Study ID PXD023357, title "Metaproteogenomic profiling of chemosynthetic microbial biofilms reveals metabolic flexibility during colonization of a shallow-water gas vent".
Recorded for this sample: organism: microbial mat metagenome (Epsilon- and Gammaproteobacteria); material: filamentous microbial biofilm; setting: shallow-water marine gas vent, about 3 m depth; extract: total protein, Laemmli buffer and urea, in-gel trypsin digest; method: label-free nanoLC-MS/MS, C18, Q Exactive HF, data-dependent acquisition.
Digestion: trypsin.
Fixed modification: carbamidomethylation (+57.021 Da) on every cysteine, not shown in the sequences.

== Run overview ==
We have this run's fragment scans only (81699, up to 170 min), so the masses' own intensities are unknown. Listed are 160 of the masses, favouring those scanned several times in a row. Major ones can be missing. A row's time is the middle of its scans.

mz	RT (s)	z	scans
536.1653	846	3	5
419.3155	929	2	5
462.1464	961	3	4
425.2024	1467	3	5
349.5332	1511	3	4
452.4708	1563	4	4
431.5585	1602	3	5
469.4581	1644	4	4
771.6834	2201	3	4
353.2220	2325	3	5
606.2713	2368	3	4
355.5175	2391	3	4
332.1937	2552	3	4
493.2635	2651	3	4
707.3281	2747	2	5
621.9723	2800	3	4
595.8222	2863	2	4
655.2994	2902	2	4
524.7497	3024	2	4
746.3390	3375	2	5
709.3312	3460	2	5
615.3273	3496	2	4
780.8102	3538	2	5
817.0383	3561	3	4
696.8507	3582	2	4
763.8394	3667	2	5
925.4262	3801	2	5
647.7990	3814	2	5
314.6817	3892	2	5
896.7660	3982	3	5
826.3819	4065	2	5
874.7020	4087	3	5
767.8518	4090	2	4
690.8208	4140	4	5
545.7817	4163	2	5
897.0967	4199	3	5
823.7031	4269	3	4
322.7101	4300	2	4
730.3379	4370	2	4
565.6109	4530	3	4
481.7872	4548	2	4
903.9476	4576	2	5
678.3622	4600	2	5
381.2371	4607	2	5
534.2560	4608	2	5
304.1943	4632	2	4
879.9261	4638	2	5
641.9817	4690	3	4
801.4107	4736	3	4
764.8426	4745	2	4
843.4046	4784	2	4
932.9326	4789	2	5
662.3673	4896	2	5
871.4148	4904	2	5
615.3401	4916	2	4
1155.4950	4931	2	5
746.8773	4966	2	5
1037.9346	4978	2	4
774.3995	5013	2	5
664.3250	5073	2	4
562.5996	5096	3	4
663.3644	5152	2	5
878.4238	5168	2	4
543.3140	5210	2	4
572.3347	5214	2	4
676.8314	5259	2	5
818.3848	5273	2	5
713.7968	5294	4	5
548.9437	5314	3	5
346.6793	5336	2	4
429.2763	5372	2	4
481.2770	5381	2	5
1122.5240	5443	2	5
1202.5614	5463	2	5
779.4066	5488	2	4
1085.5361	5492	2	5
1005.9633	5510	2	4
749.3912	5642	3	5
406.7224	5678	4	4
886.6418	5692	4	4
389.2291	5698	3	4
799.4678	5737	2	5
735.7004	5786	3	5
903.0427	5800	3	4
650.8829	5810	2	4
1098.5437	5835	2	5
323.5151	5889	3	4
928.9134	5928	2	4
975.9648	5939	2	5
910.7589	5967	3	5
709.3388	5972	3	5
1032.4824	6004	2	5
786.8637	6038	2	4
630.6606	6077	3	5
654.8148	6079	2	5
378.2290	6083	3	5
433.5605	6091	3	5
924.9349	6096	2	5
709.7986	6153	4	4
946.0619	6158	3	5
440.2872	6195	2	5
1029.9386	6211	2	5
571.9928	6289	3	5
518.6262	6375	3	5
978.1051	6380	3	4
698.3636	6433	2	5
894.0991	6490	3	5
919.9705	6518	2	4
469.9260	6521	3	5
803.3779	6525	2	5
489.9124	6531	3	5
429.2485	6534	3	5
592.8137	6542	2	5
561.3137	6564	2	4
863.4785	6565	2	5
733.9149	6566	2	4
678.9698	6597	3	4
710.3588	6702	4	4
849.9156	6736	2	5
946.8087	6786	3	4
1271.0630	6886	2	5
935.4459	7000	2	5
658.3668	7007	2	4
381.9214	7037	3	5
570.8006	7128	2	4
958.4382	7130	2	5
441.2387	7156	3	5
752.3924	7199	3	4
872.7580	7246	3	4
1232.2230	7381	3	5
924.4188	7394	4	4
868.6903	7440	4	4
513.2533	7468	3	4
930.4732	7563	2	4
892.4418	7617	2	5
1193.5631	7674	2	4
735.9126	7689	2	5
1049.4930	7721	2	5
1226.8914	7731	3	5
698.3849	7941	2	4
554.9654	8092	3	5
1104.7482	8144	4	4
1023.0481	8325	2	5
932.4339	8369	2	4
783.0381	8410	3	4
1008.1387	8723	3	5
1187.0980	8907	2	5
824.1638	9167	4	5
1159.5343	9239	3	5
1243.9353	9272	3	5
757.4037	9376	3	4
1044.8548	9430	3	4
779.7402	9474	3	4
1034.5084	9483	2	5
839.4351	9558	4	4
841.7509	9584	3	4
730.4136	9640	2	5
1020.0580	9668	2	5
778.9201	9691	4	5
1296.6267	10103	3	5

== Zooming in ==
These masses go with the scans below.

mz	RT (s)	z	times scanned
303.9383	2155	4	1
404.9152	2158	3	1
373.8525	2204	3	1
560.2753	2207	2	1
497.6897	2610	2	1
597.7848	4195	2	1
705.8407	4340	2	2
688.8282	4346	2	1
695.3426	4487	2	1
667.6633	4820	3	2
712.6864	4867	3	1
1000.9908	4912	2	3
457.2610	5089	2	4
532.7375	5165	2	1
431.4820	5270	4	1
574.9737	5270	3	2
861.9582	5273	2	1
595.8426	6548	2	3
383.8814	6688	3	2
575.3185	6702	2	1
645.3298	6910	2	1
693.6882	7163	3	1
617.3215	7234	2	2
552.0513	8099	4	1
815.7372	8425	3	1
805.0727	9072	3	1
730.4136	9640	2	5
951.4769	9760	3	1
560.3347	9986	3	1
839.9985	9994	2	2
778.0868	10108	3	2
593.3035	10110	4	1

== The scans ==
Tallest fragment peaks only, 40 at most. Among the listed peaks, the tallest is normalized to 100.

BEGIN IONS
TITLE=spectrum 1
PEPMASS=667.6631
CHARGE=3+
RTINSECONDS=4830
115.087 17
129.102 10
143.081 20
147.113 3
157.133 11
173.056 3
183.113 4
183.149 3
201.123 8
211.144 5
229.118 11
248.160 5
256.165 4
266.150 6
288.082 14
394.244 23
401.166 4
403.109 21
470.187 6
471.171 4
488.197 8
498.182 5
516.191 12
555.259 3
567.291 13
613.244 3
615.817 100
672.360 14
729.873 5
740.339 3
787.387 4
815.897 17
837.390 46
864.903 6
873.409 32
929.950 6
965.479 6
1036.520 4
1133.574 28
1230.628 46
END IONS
Leading candidate: AAIDGDDLPPAKPGQCFTK (confident)
Interpreted peaks: 115.087 is a2+ | 129.102 is y1-H2O+ | 143.081 is b2+ | 147.113 is y1+ | 173.056 is internal DG | 183.149 is internal LP-CO | 201.123 is internal ID-CO | 211.144 is internal LP | 229.118 is internal ID | 248.160 is y2+ | 256.165 is b3+ | 266.150 is internal PPA | 288.082 is internal DGD | 394.244 is internal PPAK | 401.166 is internal IDGD | 403.109 is internal DGDD | 555.259 is y4+ | 567.291 is y10++ | 615.817 is y11++ | 672.360 is y12++ | 729.873 is y13++ | 740.339 is y6+ | 787.387 is y14++ | 815.897 is y15++ | 837.390 is y7+ | 864.903 is y16-NH3++ | 873.409 is y16++ | 929.950 is y17++ | 965.479 is y8+ | 1036.520 is y9+ | 1133.574 is y10+ | 1230.628 is y11+

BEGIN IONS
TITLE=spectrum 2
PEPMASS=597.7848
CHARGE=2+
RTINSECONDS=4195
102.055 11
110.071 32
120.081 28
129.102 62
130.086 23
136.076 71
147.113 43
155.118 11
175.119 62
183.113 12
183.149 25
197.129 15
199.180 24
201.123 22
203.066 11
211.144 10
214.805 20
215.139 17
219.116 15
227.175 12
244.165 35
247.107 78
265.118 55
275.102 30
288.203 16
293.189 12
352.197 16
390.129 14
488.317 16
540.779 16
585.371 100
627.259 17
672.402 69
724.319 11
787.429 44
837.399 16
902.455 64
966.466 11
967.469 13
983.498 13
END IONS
Leading candidate: EYDDSPSLIR (confident)
Interpreted peaks: 102.055 is a1+ | 136.076 is imm Y | 175.119 is y1+ | 183.113 is internal SL-H2O | 199.180 is internal LI-CO | 201.123 is internal SL | 203.066 is internal DS | 227.175 is internal LI | 265.118 is a2+ | 275.102 is b2-H2O+ | 288.203 is y2+ | 293.189 is y5++ | 390.129 is b3-H2O+ | 488.317 is y4+ | 585.371 is y5+ | 672.402 is y6+ | 787.429 is y7+ | 902.455 is y8+

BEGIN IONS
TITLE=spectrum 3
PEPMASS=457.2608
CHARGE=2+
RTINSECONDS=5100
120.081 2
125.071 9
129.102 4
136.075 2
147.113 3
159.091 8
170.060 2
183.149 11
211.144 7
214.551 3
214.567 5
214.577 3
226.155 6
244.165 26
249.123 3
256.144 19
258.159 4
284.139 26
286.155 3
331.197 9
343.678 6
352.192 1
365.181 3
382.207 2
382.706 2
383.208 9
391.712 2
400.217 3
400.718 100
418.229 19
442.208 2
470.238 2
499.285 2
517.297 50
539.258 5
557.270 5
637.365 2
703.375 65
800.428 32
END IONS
Leading candidate: IPWVSSPK (confident)
Interpreted peaks: 129.102 is y1-H2O+ | 147.113 is y1+ | 159.091 is imm W | 183.149 is a2+ | 211.144 is b2+ | 226.155 is y2-H2O+ | 244.165 is y2+ | 256.144 is internal PW-CO | 258.159 is internal WV-CO | 284.139 is internal PW | 286.155 is internal WV | 331.197 is y3+ | 343.678 is y6-NH3++ | 352.192 is y6++ | 383.208 is internal PWV | 391.712 is y7-H2O++ | 400.217 is y4-H2O+ | 400.718 is y7++ | 418.229 is y4+ | 470.238 is internal PWVS | 499.285 is y5-H2O+ | 517.297 is y5+ | 557.270 is internal PWVSS | 703.375 is y6+ | 800.428 is y7+

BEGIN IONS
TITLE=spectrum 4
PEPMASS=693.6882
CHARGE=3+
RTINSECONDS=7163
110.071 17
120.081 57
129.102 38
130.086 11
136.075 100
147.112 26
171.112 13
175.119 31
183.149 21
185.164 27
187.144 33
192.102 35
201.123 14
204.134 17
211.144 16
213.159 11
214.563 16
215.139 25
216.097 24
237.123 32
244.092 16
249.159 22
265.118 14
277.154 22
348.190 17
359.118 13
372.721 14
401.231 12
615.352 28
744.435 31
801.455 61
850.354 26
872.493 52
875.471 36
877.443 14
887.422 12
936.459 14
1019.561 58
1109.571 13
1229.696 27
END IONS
Leading candidate: YTNEDLNPLFAGPGSSLKR (probable)
Interpreted peaks: 120.081 is imm F | 136.075 is imm Y | 175.119 is y1+ | 183.149 is internal PL-CO | 201.123 is internal SL | 211.144 is internal PL | 216.097 is internal TN | 237.123 is a2+ | 244.092 is internal NE | 265.118 is b2+ | 359.118 is internal NED | 372.721 is y7++ | 401.231 is y8++ | 615.352 is y12++ | 744.435 is y7+ | 801.455 is y8+ | 850.354 is b7+ | 872.493 is y9+ | 1019.561 is y10+ | 1229.696 is y12+

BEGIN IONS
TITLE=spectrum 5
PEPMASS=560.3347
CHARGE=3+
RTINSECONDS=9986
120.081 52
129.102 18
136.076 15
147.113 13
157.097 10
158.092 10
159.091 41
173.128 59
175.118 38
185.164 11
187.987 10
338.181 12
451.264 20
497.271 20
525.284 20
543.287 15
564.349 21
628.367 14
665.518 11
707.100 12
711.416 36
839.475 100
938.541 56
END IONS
Leading candidate: SIGTGVILVGAFLLYR (confident)
Interpreted peaks: 120.081 is imm F | 129.102 is internal GV-CO | 136.076 is imm Y | 157.097 is internal GV | 158.092 is y1-NH3+ | 173.128 is a2+ | 175.118 is y1+ | 338.181 is y2+ | 451.264 is y3+ | 497.271 is b6-H2O+ | 564.349 is y4+ | 628.367 is b7+ | 711.416 is y5+ | 839.475 is y7+ | 938.541 is y8+

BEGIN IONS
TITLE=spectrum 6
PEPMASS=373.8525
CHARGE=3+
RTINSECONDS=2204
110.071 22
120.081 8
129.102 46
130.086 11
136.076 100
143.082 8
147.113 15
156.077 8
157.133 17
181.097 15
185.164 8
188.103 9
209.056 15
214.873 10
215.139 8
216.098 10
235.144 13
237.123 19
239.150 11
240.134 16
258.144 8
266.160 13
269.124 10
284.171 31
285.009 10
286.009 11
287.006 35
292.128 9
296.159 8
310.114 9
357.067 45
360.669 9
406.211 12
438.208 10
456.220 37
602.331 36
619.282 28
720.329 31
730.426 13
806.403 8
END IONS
Leading candidate: NTAITYGDHK (confident)
Interpreted peaks: 110.071 is imm H | 129.102 is y1-H2O+ | 130.086 is y1-NH3+ | 136.076 is imm Y | 147.113 is y1+ | 188.103 is a2+ | 215.139 is internal IT | 216.098 is b2+ | 266.160 is y2-H2O+ | 269.124 is b3-H2O+ | 284.171 is y2+ | 310.114 is internal GDH | 360.669 is y6++ | 438.208 is y4-H2O+ | 456.220 is y4+ | 619.282 is y5+ | 720.329 is y6+

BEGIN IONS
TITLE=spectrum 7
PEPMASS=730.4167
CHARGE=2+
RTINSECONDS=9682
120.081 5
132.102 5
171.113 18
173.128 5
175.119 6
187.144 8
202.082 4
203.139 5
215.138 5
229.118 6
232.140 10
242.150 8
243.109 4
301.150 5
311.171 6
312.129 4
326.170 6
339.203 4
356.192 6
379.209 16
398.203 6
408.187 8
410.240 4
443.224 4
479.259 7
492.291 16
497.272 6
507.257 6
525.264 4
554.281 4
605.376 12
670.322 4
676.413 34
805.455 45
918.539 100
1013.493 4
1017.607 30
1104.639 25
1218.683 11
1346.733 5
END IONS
Leading candidate: LGANSVLEALLFGR (confident)
Interpreted peaks: 120.081 is imm F | 171.113 is b2+ | 175.119 is y1+ | 202.082 is internal NS | 232.140 is y2+ | 242.150 is b3+ | 243.109 is internal GAN | 301.150 is internal NSV | 356.192 is b4+ | 379.209 is y3+ | 443.224 is b5+ | 492.291 is y4+ | 525.264 is b6-NH3+ | 605.376 is y5+ | 676.413 is y6+ | 805.455 is y7+ | 918.539 is y8+ | 1017.607 is y9+ | 1104.639 is y10+ | 1218.683 is y11+ | 1346.733 is y13+

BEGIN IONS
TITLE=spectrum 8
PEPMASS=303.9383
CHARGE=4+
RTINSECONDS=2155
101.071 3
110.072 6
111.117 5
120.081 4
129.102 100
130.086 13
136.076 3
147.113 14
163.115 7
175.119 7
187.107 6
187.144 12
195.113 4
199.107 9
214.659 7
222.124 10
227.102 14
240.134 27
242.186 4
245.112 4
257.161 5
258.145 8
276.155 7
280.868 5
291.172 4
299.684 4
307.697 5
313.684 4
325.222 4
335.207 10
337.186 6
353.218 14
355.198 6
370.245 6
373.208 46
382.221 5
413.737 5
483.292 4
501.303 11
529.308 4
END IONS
Leading candidate: QKLQTLKPEK (confident)
Interpreted peaks: 101.071 is a1+ | 120.081 is b2-H2O++ | 129.102 is y1-H2O+ | 130.086 is y1-NH3+ | 147.113 is y1+ | 187.107 is y3++ | 199.107 is internal PE-CO | 227.102 is internal PE | 240.134 is b2-NH3+ | 242.186 is internal KL | 257.161 is b2+ | 258.145 is y2-H2O+ | 276.155 is y2+ | 291.172 is b5-H2O++ | 299.684 is precursor-NH3++++ | 307.697 is y5++ | 353.218 is b3-NH3+ | 355.198 is y3-H2O+ | 370.245 is b3+ | 373.208 is y3+ | 413.737 is y7-NH3++ | 483.292 is y4-H2O+ | 501.303 is y4+

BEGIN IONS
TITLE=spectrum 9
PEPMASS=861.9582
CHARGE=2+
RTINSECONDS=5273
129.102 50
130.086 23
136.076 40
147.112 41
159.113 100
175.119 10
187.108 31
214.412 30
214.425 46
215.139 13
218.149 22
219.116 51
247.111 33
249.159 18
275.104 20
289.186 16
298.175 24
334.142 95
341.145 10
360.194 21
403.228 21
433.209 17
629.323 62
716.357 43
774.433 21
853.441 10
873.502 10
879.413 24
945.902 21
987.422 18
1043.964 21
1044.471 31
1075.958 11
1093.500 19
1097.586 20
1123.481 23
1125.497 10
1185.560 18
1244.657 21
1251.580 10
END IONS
Leading candidate: LTTYFSHVKEELQK (probable)
Interpreted peaks: 129.102 is y1-H2O+ | 130.086 is y1-NH3+ | 136.076 is imm Y | 147.112 is y1+ | 215.139 is b2+ | 298.175 is b3-H2O+ | 716.357 is b12-NH3++ | 774.433 is y6+ | 853.441 is precursor-NH3++ | 873.502 is y7+ | 1097.586 is y9+ | 1244.657 is y10+

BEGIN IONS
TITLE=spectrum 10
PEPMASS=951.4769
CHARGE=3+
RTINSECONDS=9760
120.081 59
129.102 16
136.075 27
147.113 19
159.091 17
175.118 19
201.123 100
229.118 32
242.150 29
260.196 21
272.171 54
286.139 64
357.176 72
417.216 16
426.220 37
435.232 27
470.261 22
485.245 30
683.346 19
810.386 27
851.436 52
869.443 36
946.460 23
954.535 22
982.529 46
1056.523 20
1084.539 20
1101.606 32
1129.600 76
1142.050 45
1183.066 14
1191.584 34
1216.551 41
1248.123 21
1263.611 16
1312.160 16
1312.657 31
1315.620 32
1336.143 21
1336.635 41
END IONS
Leading candidate: DIGALVDYIYAHSGISHTSTFLDDLK with an M+1 precursor (probable)
Interpreted peaks: 120.081 is imm F | 129.102 is y1-H2O+ | 136.075 is imm Y | 147.113 is y1+ | 201.123 is a2+ | 229.118 is b2+ | 242.150 is internal IGA | 260.196 is y2+ | 286.139 is b3+ | 357.176 is b4+ | 470.261 is b5+ | 946.460 is y17++ | 1084.539 is y19++ | 1142.050 is y20++ | 1183.066 is y21-NH3++ | 1191.584 is y21++ | 1248.123 is y22++ | 1263.611 is y11+ | 1312.160 is y24++ | 1312.657 is y24++ 13C

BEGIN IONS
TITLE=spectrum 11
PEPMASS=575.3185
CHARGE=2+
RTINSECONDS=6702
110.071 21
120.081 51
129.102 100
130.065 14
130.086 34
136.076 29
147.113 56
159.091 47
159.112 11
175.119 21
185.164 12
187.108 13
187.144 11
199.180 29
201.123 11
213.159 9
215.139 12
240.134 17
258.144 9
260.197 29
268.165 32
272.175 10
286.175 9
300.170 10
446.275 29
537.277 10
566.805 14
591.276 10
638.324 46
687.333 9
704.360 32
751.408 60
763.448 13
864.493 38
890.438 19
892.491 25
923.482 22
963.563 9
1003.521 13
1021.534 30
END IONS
Leading candidate: KEEGFLWLK (confident)
Interpreted peaks: 120.081 is imm F | 129.102 is y1-H2O+ | 130.086 is y1-NH3+ | 147.113 is y1+ | 159.091 is imm W | 240.134 is b2-H2O+ | 258.144 is b2+ | 260.197 is y2+ | 272.175 is internal LW-CO | 300.170 is internal LW | 446.275 is y3+ | 566.805 is precursor-NH3++ | 591.276 is b5+ | 687.333 is b6-NH3+ | 704.360 is b6+ | 763.448 is y6+ | 890.438 is b7+ | 892.491 is y7+ | 1003.521 is b8+ | 1021.534 is y8+

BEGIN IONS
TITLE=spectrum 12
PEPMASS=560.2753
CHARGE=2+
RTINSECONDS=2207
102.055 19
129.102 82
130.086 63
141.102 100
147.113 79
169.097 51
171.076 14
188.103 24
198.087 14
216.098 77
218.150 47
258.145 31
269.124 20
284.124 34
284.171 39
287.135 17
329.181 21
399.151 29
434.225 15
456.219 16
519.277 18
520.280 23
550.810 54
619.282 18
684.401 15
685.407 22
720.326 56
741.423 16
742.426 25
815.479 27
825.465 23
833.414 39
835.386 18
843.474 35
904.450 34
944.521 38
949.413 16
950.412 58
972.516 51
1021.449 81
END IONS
Same neutral mass as scan 6, at another charge and at about the same time. Recurring here: that scan's b2+, y1+, y2+, y4+, y5+ and y6+.
Leading candidate: NTAITYGDHK (confident)
Interpreted peaks: 129.102 is y1-H2O+ | 130.086 is y1-NH3+ | 147.113 is y1+ | 188.103 is a2+ | 198.087 is b2-H2O+ | 216.098 is b2+ | 269.124 is b3-H2O+ | 284.171 is y2+ | 287.135 is b3+ | 456.219 is y4+ | 619.282 is y5+ | 720.326 is y6+ | 833.414 is y7+ | 904.450 is y8+

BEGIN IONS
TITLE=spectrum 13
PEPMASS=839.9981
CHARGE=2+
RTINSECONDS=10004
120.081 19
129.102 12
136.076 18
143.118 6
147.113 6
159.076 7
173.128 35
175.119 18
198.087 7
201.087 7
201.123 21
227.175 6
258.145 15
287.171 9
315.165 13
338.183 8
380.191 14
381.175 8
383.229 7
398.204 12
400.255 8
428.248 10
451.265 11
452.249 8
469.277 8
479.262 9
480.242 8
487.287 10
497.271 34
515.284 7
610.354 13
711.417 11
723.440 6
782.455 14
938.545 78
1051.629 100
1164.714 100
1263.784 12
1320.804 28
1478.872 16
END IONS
The same neutral mass as scan 5, at another charge and at about the same time. Recurring here: that scan's y1+, y2+, y3+, y5+ and y8+.
Leading candidate: SIGTGVILVGAFLLYR (confident)
Interpreted peaks: 120.081 is imm F | 136.076 is imm Y | 159.076 is internal GT | 173.128 is a2+ | 175.119 is y1+ | 201.123 is b2+ | 227.175 is internal IL | 258.145 is b3+ | 315.165 is internal GTGV | 338.183 is y2+ | 398.204 is b5-H2O+ | 451.265 is y3+ | 487.287 is a6+ | 497.271 is b6-H2O+ | 515.284 is b6+ | 610.354 is b7-H2O+ | 711.417 is y5+ | 723.440 is b8-H2O+ | 782.455 is y6+ | 938.545 is y8+ | 1051.629 is y9+ | 1164.714 is y10+ | 1263.784 is y11+ | 1320.804 is y12+ | 1478.872 is y14+

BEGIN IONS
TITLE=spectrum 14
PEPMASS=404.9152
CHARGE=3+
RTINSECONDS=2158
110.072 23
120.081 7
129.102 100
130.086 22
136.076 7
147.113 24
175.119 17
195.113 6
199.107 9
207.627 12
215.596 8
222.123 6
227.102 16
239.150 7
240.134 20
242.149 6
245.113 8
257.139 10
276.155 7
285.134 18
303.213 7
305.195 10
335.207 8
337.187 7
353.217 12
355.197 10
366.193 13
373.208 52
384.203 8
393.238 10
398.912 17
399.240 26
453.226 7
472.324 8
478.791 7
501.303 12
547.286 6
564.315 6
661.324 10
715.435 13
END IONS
The same neutral mass as scan 8, at another charge and at about the same time. Shared peaks include that scan's y1+, y2+, y3+ and y4+.
Leading candidate: QKLQTLKPEK (confident)
Interpreted peaks: 120.081 is b2-H2O++ | 129.102 is y1-H2O+ | 130.086 is y1-NH3+ | 147.113 is y1+ | 199.107 is internal PE-CO | 227.102 is internal PE | 239.150 is b2-H2O+ | 240.134 is b2-NH3+ | 242.149 is y4-H2O++ | 276.155 is y2+ | 353.217 is b3-NH3+ | 355.197 is y3-H2O+ | 373.208 is y3+ | 398.912 is precursor-H2O+++ | 399.240 is precursor-NH3+++ | 478.791 is y8++ | 501.303 is y4+ | 715.435 is y6+

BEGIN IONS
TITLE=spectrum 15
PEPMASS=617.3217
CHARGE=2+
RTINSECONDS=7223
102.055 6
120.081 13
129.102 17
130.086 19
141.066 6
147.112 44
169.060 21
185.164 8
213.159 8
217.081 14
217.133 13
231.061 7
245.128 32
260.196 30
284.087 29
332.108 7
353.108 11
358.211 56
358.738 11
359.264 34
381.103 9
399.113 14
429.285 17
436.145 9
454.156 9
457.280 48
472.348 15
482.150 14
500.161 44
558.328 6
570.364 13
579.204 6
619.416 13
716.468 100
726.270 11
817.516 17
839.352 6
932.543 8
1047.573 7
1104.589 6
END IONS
Leading candidate: EGDDTPFIVIK (confident)
Interpreted peaks: 102.055 is a1+ | 120.081 is imm F | 129.102 is y1-H2O+ | 130.086 is y1-NH3+ | 147.112 is y1+ | 169.060 is b2-H2O+ | 185.164 is internal IV-CO | 213.159 is internal IV | 217.081 is internal DT | 217.133 is internal PF-CO | 231.061 is internal DD | 245.128 is internal PF | 260.196 is y2+ | 284.087 is b3-H2O+ | 332.108 is internal DDT | 358.211 is internal PFI | 358.738 is y6++ | 359.264 is y3+ | 399.113 is b4-H2O+ | 457.280 is internal PFIV | 472.348 is y4+ | 500.161 is b5-H2O+ | 570.364 is internal PFIVI | 619.416 is y5+ | 716.468 is y6+ | 817.516 is y7+ | 932.543 is y8+ | 1047.573 is y9+ | 1104.589 is y10+

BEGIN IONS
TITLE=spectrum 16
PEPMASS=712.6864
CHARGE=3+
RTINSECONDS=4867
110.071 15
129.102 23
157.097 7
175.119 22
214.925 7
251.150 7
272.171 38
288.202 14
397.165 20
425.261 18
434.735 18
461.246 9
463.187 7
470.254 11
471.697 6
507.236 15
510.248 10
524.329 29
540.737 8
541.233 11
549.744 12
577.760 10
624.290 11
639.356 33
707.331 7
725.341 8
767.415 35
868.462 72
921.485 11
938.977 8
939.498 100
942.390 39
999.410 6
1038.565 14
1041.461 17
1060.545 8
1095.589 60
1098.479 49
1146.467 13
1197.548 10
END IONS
Leading candidate: VCHLNTCGVGVATQDVHLR (confident)
Interpreted peaks: 110.071 is imm H | 129.102 is internal GV-CO | 157.097 is internal GV | 175.119 is y1+ | 251.150 is internal HL | 288.202 is y2+ | 397.165 is b3+ | 425.261 is y3+ | 434.735 is y7++ | 461.246 is y8-H2O++ | 463.187 is b8-NH3++ | 470.254 is y8++ | 471.697 is b8++ | 510.248 is b4+ | 524.329 is y4+ | 540.737 is b10-H2O++ | 541.233 is b10-NH3++ | 549.744 is b10++ | 624.290 is b5+ | 639.356 is y5+ | 707.331 is b6-H2O+ | 725.341 is b6+ | 767.415 is y6+ | 868.462 is y7+ | 921.485 is y8-H2O+ | 938.977 is y17++ | 939.498 is y8+ | 942.390 is b8+ | 1038.565 is y9+ | 1041.461 is b9+ | 1095.589 is y10+ | 1098.479 is b10+ | 1197.548 is b11+

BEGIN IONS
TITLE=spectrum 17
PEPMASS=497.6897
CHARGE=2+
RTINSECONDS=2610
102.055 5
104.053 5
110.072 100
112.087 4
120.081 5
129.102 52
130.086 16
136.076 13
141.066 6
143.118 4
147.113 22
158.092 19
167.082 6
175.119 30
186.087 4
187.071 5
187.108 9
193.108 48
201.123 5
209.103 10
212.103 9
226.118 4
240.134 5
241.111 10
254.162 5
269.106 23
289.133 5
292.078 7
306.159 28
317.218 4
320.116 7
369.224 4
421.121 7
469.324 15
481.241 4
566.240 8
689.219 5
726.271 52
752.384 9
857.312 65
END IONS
Leading candidate: HMCMEMR (confident)
Interpreted peaks: 102.055 is imm E | 104.053 is imm M | 110.072 is imm H | 112.087 is imm R-NH3 | 158.092 is y1-NH3+ | 175.119 is y1+ | 241.111 is a2+ | 269.106 is b2+ | 289.133 is y2-NH3+ | 292.078 is internal MC | 306.159 is y2+ | 421.121 is internal CME | 566.240 is y4+ | 689.219 is b5+ | 726.271 is y5+ | 857.312 is y6+

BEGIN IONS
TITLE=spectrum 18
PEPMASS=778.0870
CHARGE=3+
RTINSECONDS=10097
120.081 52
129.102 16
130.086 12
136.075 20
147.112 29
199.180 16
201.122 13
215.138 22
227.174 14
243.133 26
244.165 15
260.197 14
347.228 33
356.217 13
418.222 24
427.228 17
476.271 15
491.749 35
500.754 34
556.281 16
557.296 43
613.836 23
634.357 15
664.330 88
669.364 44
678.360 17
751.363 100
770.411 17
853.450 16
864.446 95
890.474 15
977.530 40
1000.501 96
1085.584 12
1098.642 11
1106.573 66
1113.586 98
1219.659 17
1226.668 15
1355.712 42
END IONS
Leading candidate: ARQEAITTELIEIISGMESLK (confident)
Interpreted peaks: 129.102 is y1-H2O+ | 130.086 is y1-NH3+ | 147.112 is y1+ | 199.180 is internal LI-CO | 201.122 is internal IS | 215.138 is internal IT | 227.174 is internal LI | 243.133 is internal EL | 260.197 is y2+ | 347.228 is y3+ | 356.217 is internal ELI | 427.228 is b8-H2O++ | 476.271 is y4+ | 491.749 is b9-H2O++ | 500.754 is b9++ | 556.281 is b5+ | 557.296 is b10++ | 613.836 is b11++ | 664.330 is y6+ | 669.364 is b6+ | 678.360 is b12++ | 751.363 is y7+ | 770.411 is b7+ | 853.450 is b8-H2O+ | 864.446 is y8+ | 977.530 is y9+ | 1000.501 is b9+ | 1085.584 is a10+ | 1106.573 is y10+ | 1113.586 is b10+ | 1219.659 is y11+ | 1226.668 is b11+ | 1355.712 is b12+

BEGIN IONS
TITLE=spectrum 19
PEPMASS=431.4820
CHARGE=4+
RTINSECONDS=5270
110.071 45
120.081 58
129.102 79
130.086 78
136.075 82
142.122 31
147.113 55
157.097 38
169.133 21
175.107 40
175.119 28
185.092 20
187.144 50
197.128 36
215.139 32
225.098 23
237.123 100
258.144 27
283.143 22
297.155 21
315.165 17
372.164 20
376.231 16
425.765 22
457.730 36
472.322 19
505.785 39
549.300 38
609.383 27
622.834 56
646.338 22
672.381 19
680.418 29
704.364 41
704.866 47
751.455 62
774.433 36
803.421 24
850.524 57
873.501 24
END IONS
The same neutral mass as scan 9, in a different charge state and at about the same time. Shared peaks include that scan's b2+, y1+, y6+ and y7+.
Leading candidate: LTTYFSHVKEELQK (confident)
Interpreted peaks: 110.071 is imm H | 120.081 is imm F | 129.102 is y1-H2O+ | 130.086 is y1-NH3+ | 136.075 is imm Y | 147.113 is y1+ | 187.144 is a2+ | 197.128 is b2-H2O+ | 215.139 is b2+ | 225.098 is internal SH | 258.144 is y2-NH3+ | 372.164 is internal FSH | 505.785 is y8++ | 549.300 is y9++ | 622.834 is y10++ | 646.338 is y5+ | 704.364 is y11++ | 704.866 is y11++ 13C | 774.433 is y6+ | 873.501 is y7+
Looks chimeric with: VGDGIVAAHIIAR/3 at m/z 431.25, with 157.097 is b2+ | 175.119 is y1+ | 472.322 is y4+ | 609.383 is y5+ | 680.418 is y6+ | 751.455 is y7+ | 850.524 is y8+

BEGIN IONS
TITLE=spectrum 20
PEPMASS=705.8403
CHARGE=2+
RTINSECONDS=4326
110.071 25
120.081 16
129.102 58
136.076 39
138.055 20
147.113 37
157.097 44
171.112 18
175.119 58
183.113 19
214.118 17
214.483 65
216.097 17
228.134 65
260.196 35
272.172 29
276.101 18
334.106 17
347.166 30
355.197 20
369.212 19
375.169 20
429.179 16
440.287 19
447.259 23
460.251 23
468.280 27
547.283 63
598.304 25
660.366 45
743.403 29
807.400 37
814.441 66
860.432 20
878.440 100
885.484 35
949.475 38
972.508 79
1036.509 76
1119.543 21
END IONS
Leading candidate: VGAM[+15.9949]SAAM[+15.9949]LSLGDR (confident)
Interpreted peaks: 129.102 is a2+ | 157.097 is b2+ | 171.112 is internal LG | 175.119 is y1+ | 228.134 is b3+ | 276.101 is internal GAM[+15.9949] | 347.166 is y3+ | 375.169 is b4+ | 460.251 is y4+ | 547.283 is y5+ | 660.366 is y6+ | 743.403 is y7-CH4SO+ | 807.400 is y7+ | 814.441 is y8-CH4SO+ | 860.432 is y8-H2O+ | 878.440 is y8+ | 949.475 is y9+ | 972.508 is y10-CH4SO+ | 1036.509 is y10+ | 1119.543 is y11-CH4SO+

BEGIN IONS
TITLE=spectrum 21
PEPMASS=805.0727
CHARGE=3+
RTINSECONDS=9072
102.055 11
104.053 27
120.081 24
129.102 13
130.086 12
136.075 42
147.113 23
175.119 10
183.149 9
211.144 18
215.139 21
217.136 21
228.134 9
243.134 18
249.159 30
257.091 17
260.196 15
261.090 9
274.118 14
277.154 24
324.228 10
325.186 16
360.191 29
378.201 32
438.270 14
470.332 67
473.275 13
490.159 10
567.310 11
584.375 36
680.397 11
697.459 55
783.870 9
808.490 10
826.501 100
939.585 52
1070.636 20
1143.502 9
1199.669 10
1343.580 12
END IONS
Leading candidate: LYTLYMENDAEMIEINPLIK (confident)
Interpreted peaks: 102.055 is imm E | 104.053 is imm M | 129.102 is y1-H2O+ | 130.086 is y1-NH3+ | 136.075 is imm Y | 147.113 is y1+ | 183.149 is internal PL-CO | 211.144 is internal PL | 215.139 is internal TL | 228.134 is internal IN | 243.134 is internal IE | 249.159 is a2+ | 260.196 is y2+ | 261.090 is internal ME | 277.154 is b2+ | 324.228 is internal PLI | 325.186 is internal INP | 360.191 is b3-H2O+ | 378.201 is b3+ | 438.270 is internal INPL | 470.332 is y4+ | 473.275 is b4-H2O+ | 490.159 is internal MEND | 584.375 is y5+ | 697.459 is y6+ | 808.490 is y7-H2O+ | 826.501 is y7+ | 939.585 is y8+ | 1143.502 is b9+ | 1199.669 is y10+ | 1343.580 is b11+

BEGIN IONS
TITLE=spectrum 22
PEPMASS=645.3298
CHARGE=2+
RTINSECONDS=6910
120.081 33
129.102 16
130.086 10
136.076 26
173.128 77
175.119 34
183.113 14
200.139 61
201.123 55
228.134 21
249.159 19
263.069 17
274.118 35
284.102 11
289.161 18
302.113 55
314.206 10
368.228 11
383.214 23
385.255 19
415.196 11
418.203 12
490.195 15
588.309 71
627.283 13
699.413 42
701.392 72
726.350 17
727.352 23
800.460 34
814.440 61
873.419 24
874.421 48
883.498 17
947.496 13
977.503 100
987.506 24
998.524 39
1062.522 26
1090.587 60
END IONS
Leading candidate: NLDM[+15.9949]VLGLENR (confident)
Interpreted peaks: 175.119 is y1+ | 200.139 is a2+ | 228.134 is b2+ | 289.161 is y2+ | 418.203 is y3+ | 490.195 is b4+ | 588.309 is y5+ | 701.392 is y6+ | 800.460 is y7+ | 883.498 is y8-CH4SO+ | 947.496 is y8+ | 998.524 is y9-CH4SO+ | 1062.522 is y9+

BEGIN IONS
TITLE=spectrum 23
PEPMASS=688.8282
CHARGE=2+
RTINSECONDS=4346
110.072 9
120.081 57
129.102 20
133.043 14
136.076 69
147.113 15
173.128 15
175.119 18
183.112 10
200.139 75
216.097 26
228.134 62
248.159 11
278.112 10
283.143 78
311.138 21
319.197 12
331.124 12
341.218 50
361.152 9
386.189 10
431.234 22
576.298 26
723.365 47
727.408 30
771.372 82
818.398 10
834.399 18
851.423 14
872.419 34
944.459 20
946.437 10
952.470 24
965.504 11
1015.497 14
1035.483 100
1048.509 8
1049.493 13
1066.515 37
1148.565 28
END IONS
Leading candidate: FYNTQFGAEATK (confident)
Interpreted peaks: 120.081 is imm F | 129.102 is y1-H2O+ | 136.076 is imm Y | 147.113 is y1+ | 248.159 is y2+ | 283.143 is a2+ | 311.138 is b2+ | 319.197 is y3+ | 576.298 is y6+ | 723.365 is y7+ | 834.399 is y8-NH3+ | 851.423 is y8+ | 952.470 is y9+ | 1048.509 is y10-H2O+ | 1049.493 is y10-NH3+ | 1066.515 is y10+

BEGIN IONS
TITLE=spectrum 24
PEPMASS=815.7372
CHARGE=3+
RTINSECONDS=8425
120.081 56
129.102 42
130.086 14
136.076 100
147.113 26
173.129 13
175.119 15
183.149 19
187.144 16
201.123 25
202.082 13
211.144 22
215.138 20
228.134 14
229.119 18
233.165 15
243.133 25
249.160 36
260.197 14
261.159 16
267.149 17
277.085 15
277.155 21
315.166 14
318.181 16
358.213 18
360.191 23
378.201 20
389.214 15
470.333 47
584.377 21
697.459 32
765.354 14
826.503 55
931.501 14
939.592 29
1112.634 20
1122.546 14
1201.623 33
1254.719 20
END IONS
Compared with scan 21, the neutral mass is about 31.99 Da heavier. The peaks in common include scan 21's b3+, y1+, y2+, y4+, y5+, y6+, y7+ and y8+.
Leading candidate: LYTLYM[+15.9949]ENDAEM[+15.9949]IEINPLIK (confident)
Interpreted peaks: 129.102 is y1-H2O+ | 130.086 is y1-NH3+ | 136.076 is imm Y | 147.113 is y1+ | 183.149 is internal PL-CO | 187.144 is y3++ | 211.144 is internal PL | 215.138 is internal TL | 228.134 is internal IN | 243.133 is internal IE | 249.160 is a2+ | 260.197 is y2+ | 277.085 is internal M[+15.9949]E | 277.155 is b2+ | 360.191 is b3-H2O+ | 378.201 is b3+ | 470.333 is y4+ | 584.377 is y5+ | 697.459 is y6+ | 826.503 is y7+ | 939.592 is y8+

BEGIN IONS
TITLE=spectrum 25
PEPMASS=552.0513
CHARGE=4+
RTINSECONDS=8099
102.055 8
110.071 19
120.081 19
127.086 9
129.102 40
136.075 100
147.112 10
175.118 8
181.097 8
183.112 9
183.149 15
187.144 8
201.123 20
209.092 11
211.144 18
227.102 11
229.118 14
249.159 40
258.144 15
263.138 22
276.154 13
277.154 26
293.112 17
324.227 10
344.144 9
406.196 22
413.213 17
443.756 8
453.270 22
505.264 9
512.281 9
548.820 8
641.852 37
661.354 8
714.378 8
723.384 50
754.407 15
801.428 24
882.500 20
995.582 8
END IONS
Leading candidate: LYEVVGVYGETIKEIVHEK (confident)
Interpreted peaks: 102.055 is imm E | 110.071 is imm H | 129.102 is y1-H2O+ | 136.075 is imm Y | 147.112 is y1+ | 201.123 is internal EV-CO | 229.118 is internal EV | 249.159 is a2+ | 258.144 is y2-H2O+ | 263.138 is internal VY | 276.154 is y2+ | 277.154 is b2+ | 293.112 is internal YE | 406.196 is b3+ | 413.213 is y3+ | 505.264 is b4+ | 512.281 is y4+ | 548.820 is y9++ | 641.852 is y11++ | 661.354 is b6+ | 714.378 is y12-H2O++ | 723.384 is y12++ | 754.407 is y6+ | 801.428 is y14++ | 882.500 is y7+ | 995.582 is y8+

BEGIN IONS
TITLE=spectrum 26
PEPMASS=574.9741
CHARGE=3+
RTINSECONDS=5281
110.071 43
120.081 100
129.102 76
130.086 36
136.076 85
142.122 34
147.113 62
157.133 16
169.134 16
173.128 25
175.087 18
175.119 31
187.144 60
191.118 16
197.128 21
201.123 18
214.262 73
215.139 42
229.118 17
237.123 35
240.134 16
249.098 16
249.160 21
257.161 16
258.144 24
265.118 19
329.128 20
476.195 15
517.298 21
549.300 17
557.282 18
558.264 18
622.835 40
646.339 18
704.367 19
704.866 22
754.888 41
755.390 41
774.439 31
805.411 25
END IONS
The same neutral mass as scan 9, in a different charge state and at about the same time. The peaks in common include scan 9's b2+, y1+ and y6+.
Leading candidate: LTTYFSHVKEELQK (confident)
Interpreted peaks: 110.071 is imm H | 120.081 is imm F | 129.102 is y1-H2O+ | 130.086 is y1-NH3+ | 136.076 is imm Y | 147.113 is y1+ | 187.144 is a2+ | 197.128 is b2-H2O+ | 215.139 is b2+ | 237.123 is internal TY-CO | 257.161 is y2-H2O+ | 258.144 is y2-NH3+ | 265.118 is internal TY | 517.298 is y4+ | 549.300 is y9++ | 622.835 is y10++ | 646.339 is y5+ | 704.367 is y11++ | 704.866 is y11++ 13C | 754.888 is y12++ | 755.390 is y12++ 13C | 774.439 is y6+ | 805.411 is y13++

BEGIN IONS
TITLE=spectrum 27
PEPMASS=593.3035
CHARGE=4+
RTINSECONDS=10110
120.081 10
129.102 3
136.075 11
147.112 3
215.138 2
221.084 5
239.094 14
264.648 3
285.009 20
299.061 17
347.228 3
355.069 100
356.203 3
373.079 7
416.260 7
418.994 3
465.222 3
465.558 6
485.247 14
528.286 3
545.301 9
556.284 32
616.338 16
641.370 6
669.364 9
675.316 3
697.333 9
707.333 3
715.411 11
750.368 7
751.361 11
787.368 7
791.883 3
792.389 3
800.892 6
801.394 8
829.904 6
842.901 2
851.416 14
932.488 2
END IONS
Against scan 18, this peptide measures about 37.95 Da heavier. The peaks in common include scan 18's b5+, b6+, y1+, y3+ and y7+. Moved by the same mass, divided by the ion's charge: that scan's b12++ to 697.333.
Leading candidate: ARQEAITTELIEIISGMESLK + a calcium ion in place of two protons (+37.947 Da) (site open) (probable)
Interpreted peaks: 129.102 is y1-H2O+ | 147.112 is y1+ | 347.228 is y3+ | 356.203 is b3+ | 485.247 is b4+ | 528.286 is a5+ | 556.284 is b5+ | 641.370 is a6+ | 669.364 is b6+ | 697.333 is b12++ | 750.368 is y13++ | 751.361 is y7+ | 791.883 is y14-H2O++ | 792.389 is y14-H2O++ 13C | 800.892 is y14++ | 801.394 is y14++ 13C | 842.901 is y15-NH3++ | 851.416 is y15++

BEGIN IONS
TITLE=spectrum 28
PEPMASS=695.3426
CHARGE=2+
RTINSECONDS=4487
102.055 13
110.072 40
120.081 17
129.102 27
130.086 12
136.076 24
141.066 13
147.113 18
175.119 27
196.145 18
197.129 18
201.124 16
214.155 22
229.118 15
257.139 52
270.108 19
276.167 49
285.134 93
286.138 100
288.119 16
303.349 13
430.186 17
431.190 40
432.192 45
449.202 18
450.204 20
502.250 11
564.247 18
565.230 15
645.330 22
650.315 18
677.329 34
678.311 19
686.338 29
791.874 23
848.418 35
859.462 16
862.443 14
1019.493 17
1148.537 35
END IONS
Leading candidate: QIECTINGLGER (probable)
Interpreted peaks: 102.055 is imm E | 175.119 is y1+ | 214.155 is a2+ | 645.330 is y6+ | 686.338 is precursor-H2O++ | 859.462 is y8+ | 1019.493 is y9+ | 1148.537 is y10+

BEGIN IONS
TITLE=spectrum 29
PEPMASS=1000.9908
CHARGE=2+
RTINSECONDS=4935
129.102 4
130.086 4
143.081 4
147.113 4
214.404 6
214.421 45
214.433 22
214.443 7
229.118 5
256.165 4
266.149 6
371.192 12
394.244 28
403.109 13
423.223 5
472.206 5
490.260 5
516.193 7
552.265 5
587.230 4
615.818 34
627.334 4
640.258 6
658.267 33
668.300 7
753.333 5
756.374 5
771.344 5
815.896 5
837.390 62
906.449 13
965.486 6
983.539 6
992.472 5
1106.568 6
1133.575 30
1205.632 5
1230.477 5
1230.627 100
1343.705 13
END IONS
Same neutral mass as scan 1, in a different charge state, but 2 min later. Shared peaks include that scan's b3+, y1+, y7+, y8+, y10+, y11+, y11++ and y15++.
Leading candidate: AAIDGDDLPPAKPGQCFTK (confident)
Interpreted peaks: 129.102 is y1-H2O+ | 130.086 is y1-NH3+ | 143.081 is b2+ | 147.113 is y1+ | 229.118 is internal ID | 256.165 is b3+ | 266.149 is internal PPA | 371.192 is b4+ | 394.244 is internal PPAK | 403.109 is internal DGDD | 423.223 is internal DLPP | 615.818 is y11++ | 640.258 is b7-H2O+ | 658.267 is b7+ | 753.333 is b8-H2O+ | 771.344 is b8+ | 815.896 is y15++ | 837.390 is y7+ | 965.486 is y8+ | 992.472 is precursor-NH3++ | 1133.575 is y10+ | 1230.627 is y11+ | 1343.705 is y12+

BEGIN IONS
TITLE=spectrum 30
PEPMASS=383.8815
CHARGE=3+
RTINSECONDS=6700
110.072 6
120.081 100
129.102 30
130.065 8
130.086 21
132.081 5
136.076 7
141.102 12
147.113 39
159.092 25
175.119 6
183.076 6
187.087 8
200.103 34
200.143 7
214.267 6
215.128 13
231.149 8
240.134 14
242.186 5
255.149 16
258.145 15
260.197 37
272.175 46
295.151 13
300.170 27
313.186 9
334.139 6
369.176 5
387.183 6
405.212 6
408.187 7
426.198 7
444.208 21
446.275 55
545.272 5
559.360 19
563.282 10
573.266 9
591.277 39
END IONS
Same neutral mass as scan 11, at another charge and at about the same time. Recurring here: scan 11's b2+, b5+, y1+, y2+ and y3+.
Leading candidate: KEEGFLWLK (confident)
Interpreted peaks: 120.081 is imm F | 129.102 is y1-H2O+ | 130.086 is y1-NH3+ | 147.113 is y1+ | 159.092 is imm W | 215.128 is y3-NH3++ | 240.134 is b2-H2O+ | 242.186 is y2-H2O+ | 258.145 is b2+ | 260.197 is y2+ | 272.175 is internal LW-CO | 300.170 is internal LW | 334.139 is internal EGF | 369.176 is b3-H2O+ | 387.183 is b3+ | 426.198 is b4-H2O+ | 444.208 is b4+ | 446.275 is y3+ | 559.360 is y4+ | 563.282 is a5+ | 573.266 is b5-H2O+ | 591.277 is b5+

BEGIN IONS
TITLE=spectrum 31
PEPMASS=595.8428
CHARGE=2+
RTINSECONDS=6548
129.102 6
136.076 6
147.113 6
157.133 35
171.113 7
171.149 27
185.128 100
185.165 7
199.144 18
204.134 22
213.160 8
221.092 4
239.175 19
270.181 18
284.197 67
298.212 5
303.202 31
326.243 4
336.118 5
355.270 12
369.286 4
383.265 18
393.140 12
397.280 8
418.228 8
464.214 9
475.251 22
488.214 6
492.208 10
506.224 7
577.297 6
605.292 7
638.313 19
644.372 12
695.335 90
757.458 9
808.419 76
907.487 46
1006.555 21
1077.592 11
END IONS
Leading candidate: IAVVLGYGDVGK (confident)
Interpreted peaks: 129.102 is y1-H2O+ | 136.076 is imm Y | 147.113 is y1+ | 157.133 is a2+ | 171.113 is internal AV | 171.149 is internal VV-CO | 185.128 is b2+ | 185.165 is internal VL-CO | 199.144 is internal VV | 204.134 is y2+ | 213.160 is internal VL | 221.092 is internal GY | 270.181 is internal AVV | 284.197 is b3+ | 303.202 is y3+ | 336.118 is internal YGD | 355.270 is a4+ | 383.265 is b4+ | 393.140 is internal GYGD | 418.228 is y4+ | 475.251 is y5+ | 638.313 is y6+ | 695.335 is y7+ | 808.419 is y8+ | 907.487 is y9+ | 1006.555 is y10+ | 1077.592 is y11+

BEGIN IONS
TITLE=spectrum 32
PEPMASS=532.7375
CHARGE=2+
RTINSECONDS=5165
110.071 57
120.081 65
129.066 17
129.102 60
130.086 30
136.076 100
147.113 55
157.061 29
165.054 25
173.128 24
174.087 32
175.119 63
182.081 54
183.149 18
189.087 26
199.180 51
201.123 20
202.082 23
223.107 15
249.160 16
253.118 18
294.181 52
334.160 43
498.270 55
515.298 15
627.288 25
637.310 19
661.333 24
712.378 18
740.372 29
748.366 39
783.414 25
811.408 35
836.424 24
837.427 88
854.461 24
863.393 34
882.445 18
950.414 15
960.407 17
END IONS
Leading candidate: NSDSYGFFK (confident)
Interpreted peaks: 120.081 is imm F | 129.102 is y1-H2O+ | 130.086 is y1-NH3+ | 136.076 is imm Y | 147.113 is y1+ | 174.087 is a2+ | 202.082 is b2+ | 294.181 is y2+ | 498.270 is y4+ | 661.333 is y5+ | 748.366 is y6+ | 863.393 is y7+

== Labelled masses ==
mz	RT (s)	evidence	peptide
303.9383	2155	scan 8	QKLQTLKPEK
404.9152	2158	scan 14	QKLQTLKPEK
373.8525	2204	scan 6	NTAITYGDHK
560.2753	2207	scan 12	NTAITYGDHK
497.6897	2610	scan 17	HMCMEMR
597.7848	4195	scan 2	EYDDSPSLIR
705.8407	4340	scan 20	VGAM[+15.9949]SAAM[+15.9949]LSLGDR
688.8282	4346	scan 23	FYNTQFGAEATK
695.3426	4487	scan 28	QIECTINGLGER
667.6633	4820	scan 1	AAIDGDDLPPAKPGQCFTK
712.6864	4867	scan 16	VCHLNTCGVGVATQDVHLR
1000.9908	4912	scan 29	AAIDGDDLPPAKPGQCFTK
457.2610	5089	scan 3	IPWVSSPK
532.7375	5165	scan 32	NSDSYGFFK
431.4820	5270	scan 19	LTTYFSHVKEELQK
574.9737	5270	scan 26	LTTYFSHVKEELQK
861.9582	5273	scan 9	LTTYFSHVKEELQK
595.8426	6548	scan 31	IAVVLGYGDVGK
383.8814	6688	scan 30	KEEGFLWLK
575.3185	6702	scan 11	KEEGFLWLK
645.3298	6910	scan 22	NLDM[+15.9949]VLGLENR
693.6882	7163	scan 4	YTNEDLNPLFAGPGSSLKR
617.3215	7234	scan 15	EGDDTPFIVIK
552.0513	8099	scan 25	LYEVVGVYGETIKEIVHEK
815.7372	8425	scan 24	LYTLYM[+15.9949]ENDAEM[+15.9949]IEINPLIK
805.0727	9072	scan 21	LYTLYMENDAEMIEINPLIK
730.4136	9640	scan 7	LGANSVLEALLFGR
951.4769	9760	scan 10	DIGALVDYIYAHSGISHTSTFLDDLK with an M+1 precursor
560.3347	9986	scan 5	SIGTGVILVGAFLLYR
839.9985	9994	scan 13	SIGTGVILVGAFLLYR
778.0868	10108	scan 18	ARQEAITTELIEIISGMESLK
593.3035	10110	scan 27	ARQEAITTELIEIISGMESLK with a calcium ion in place of two protons (+37.947 Da) (unlocalised)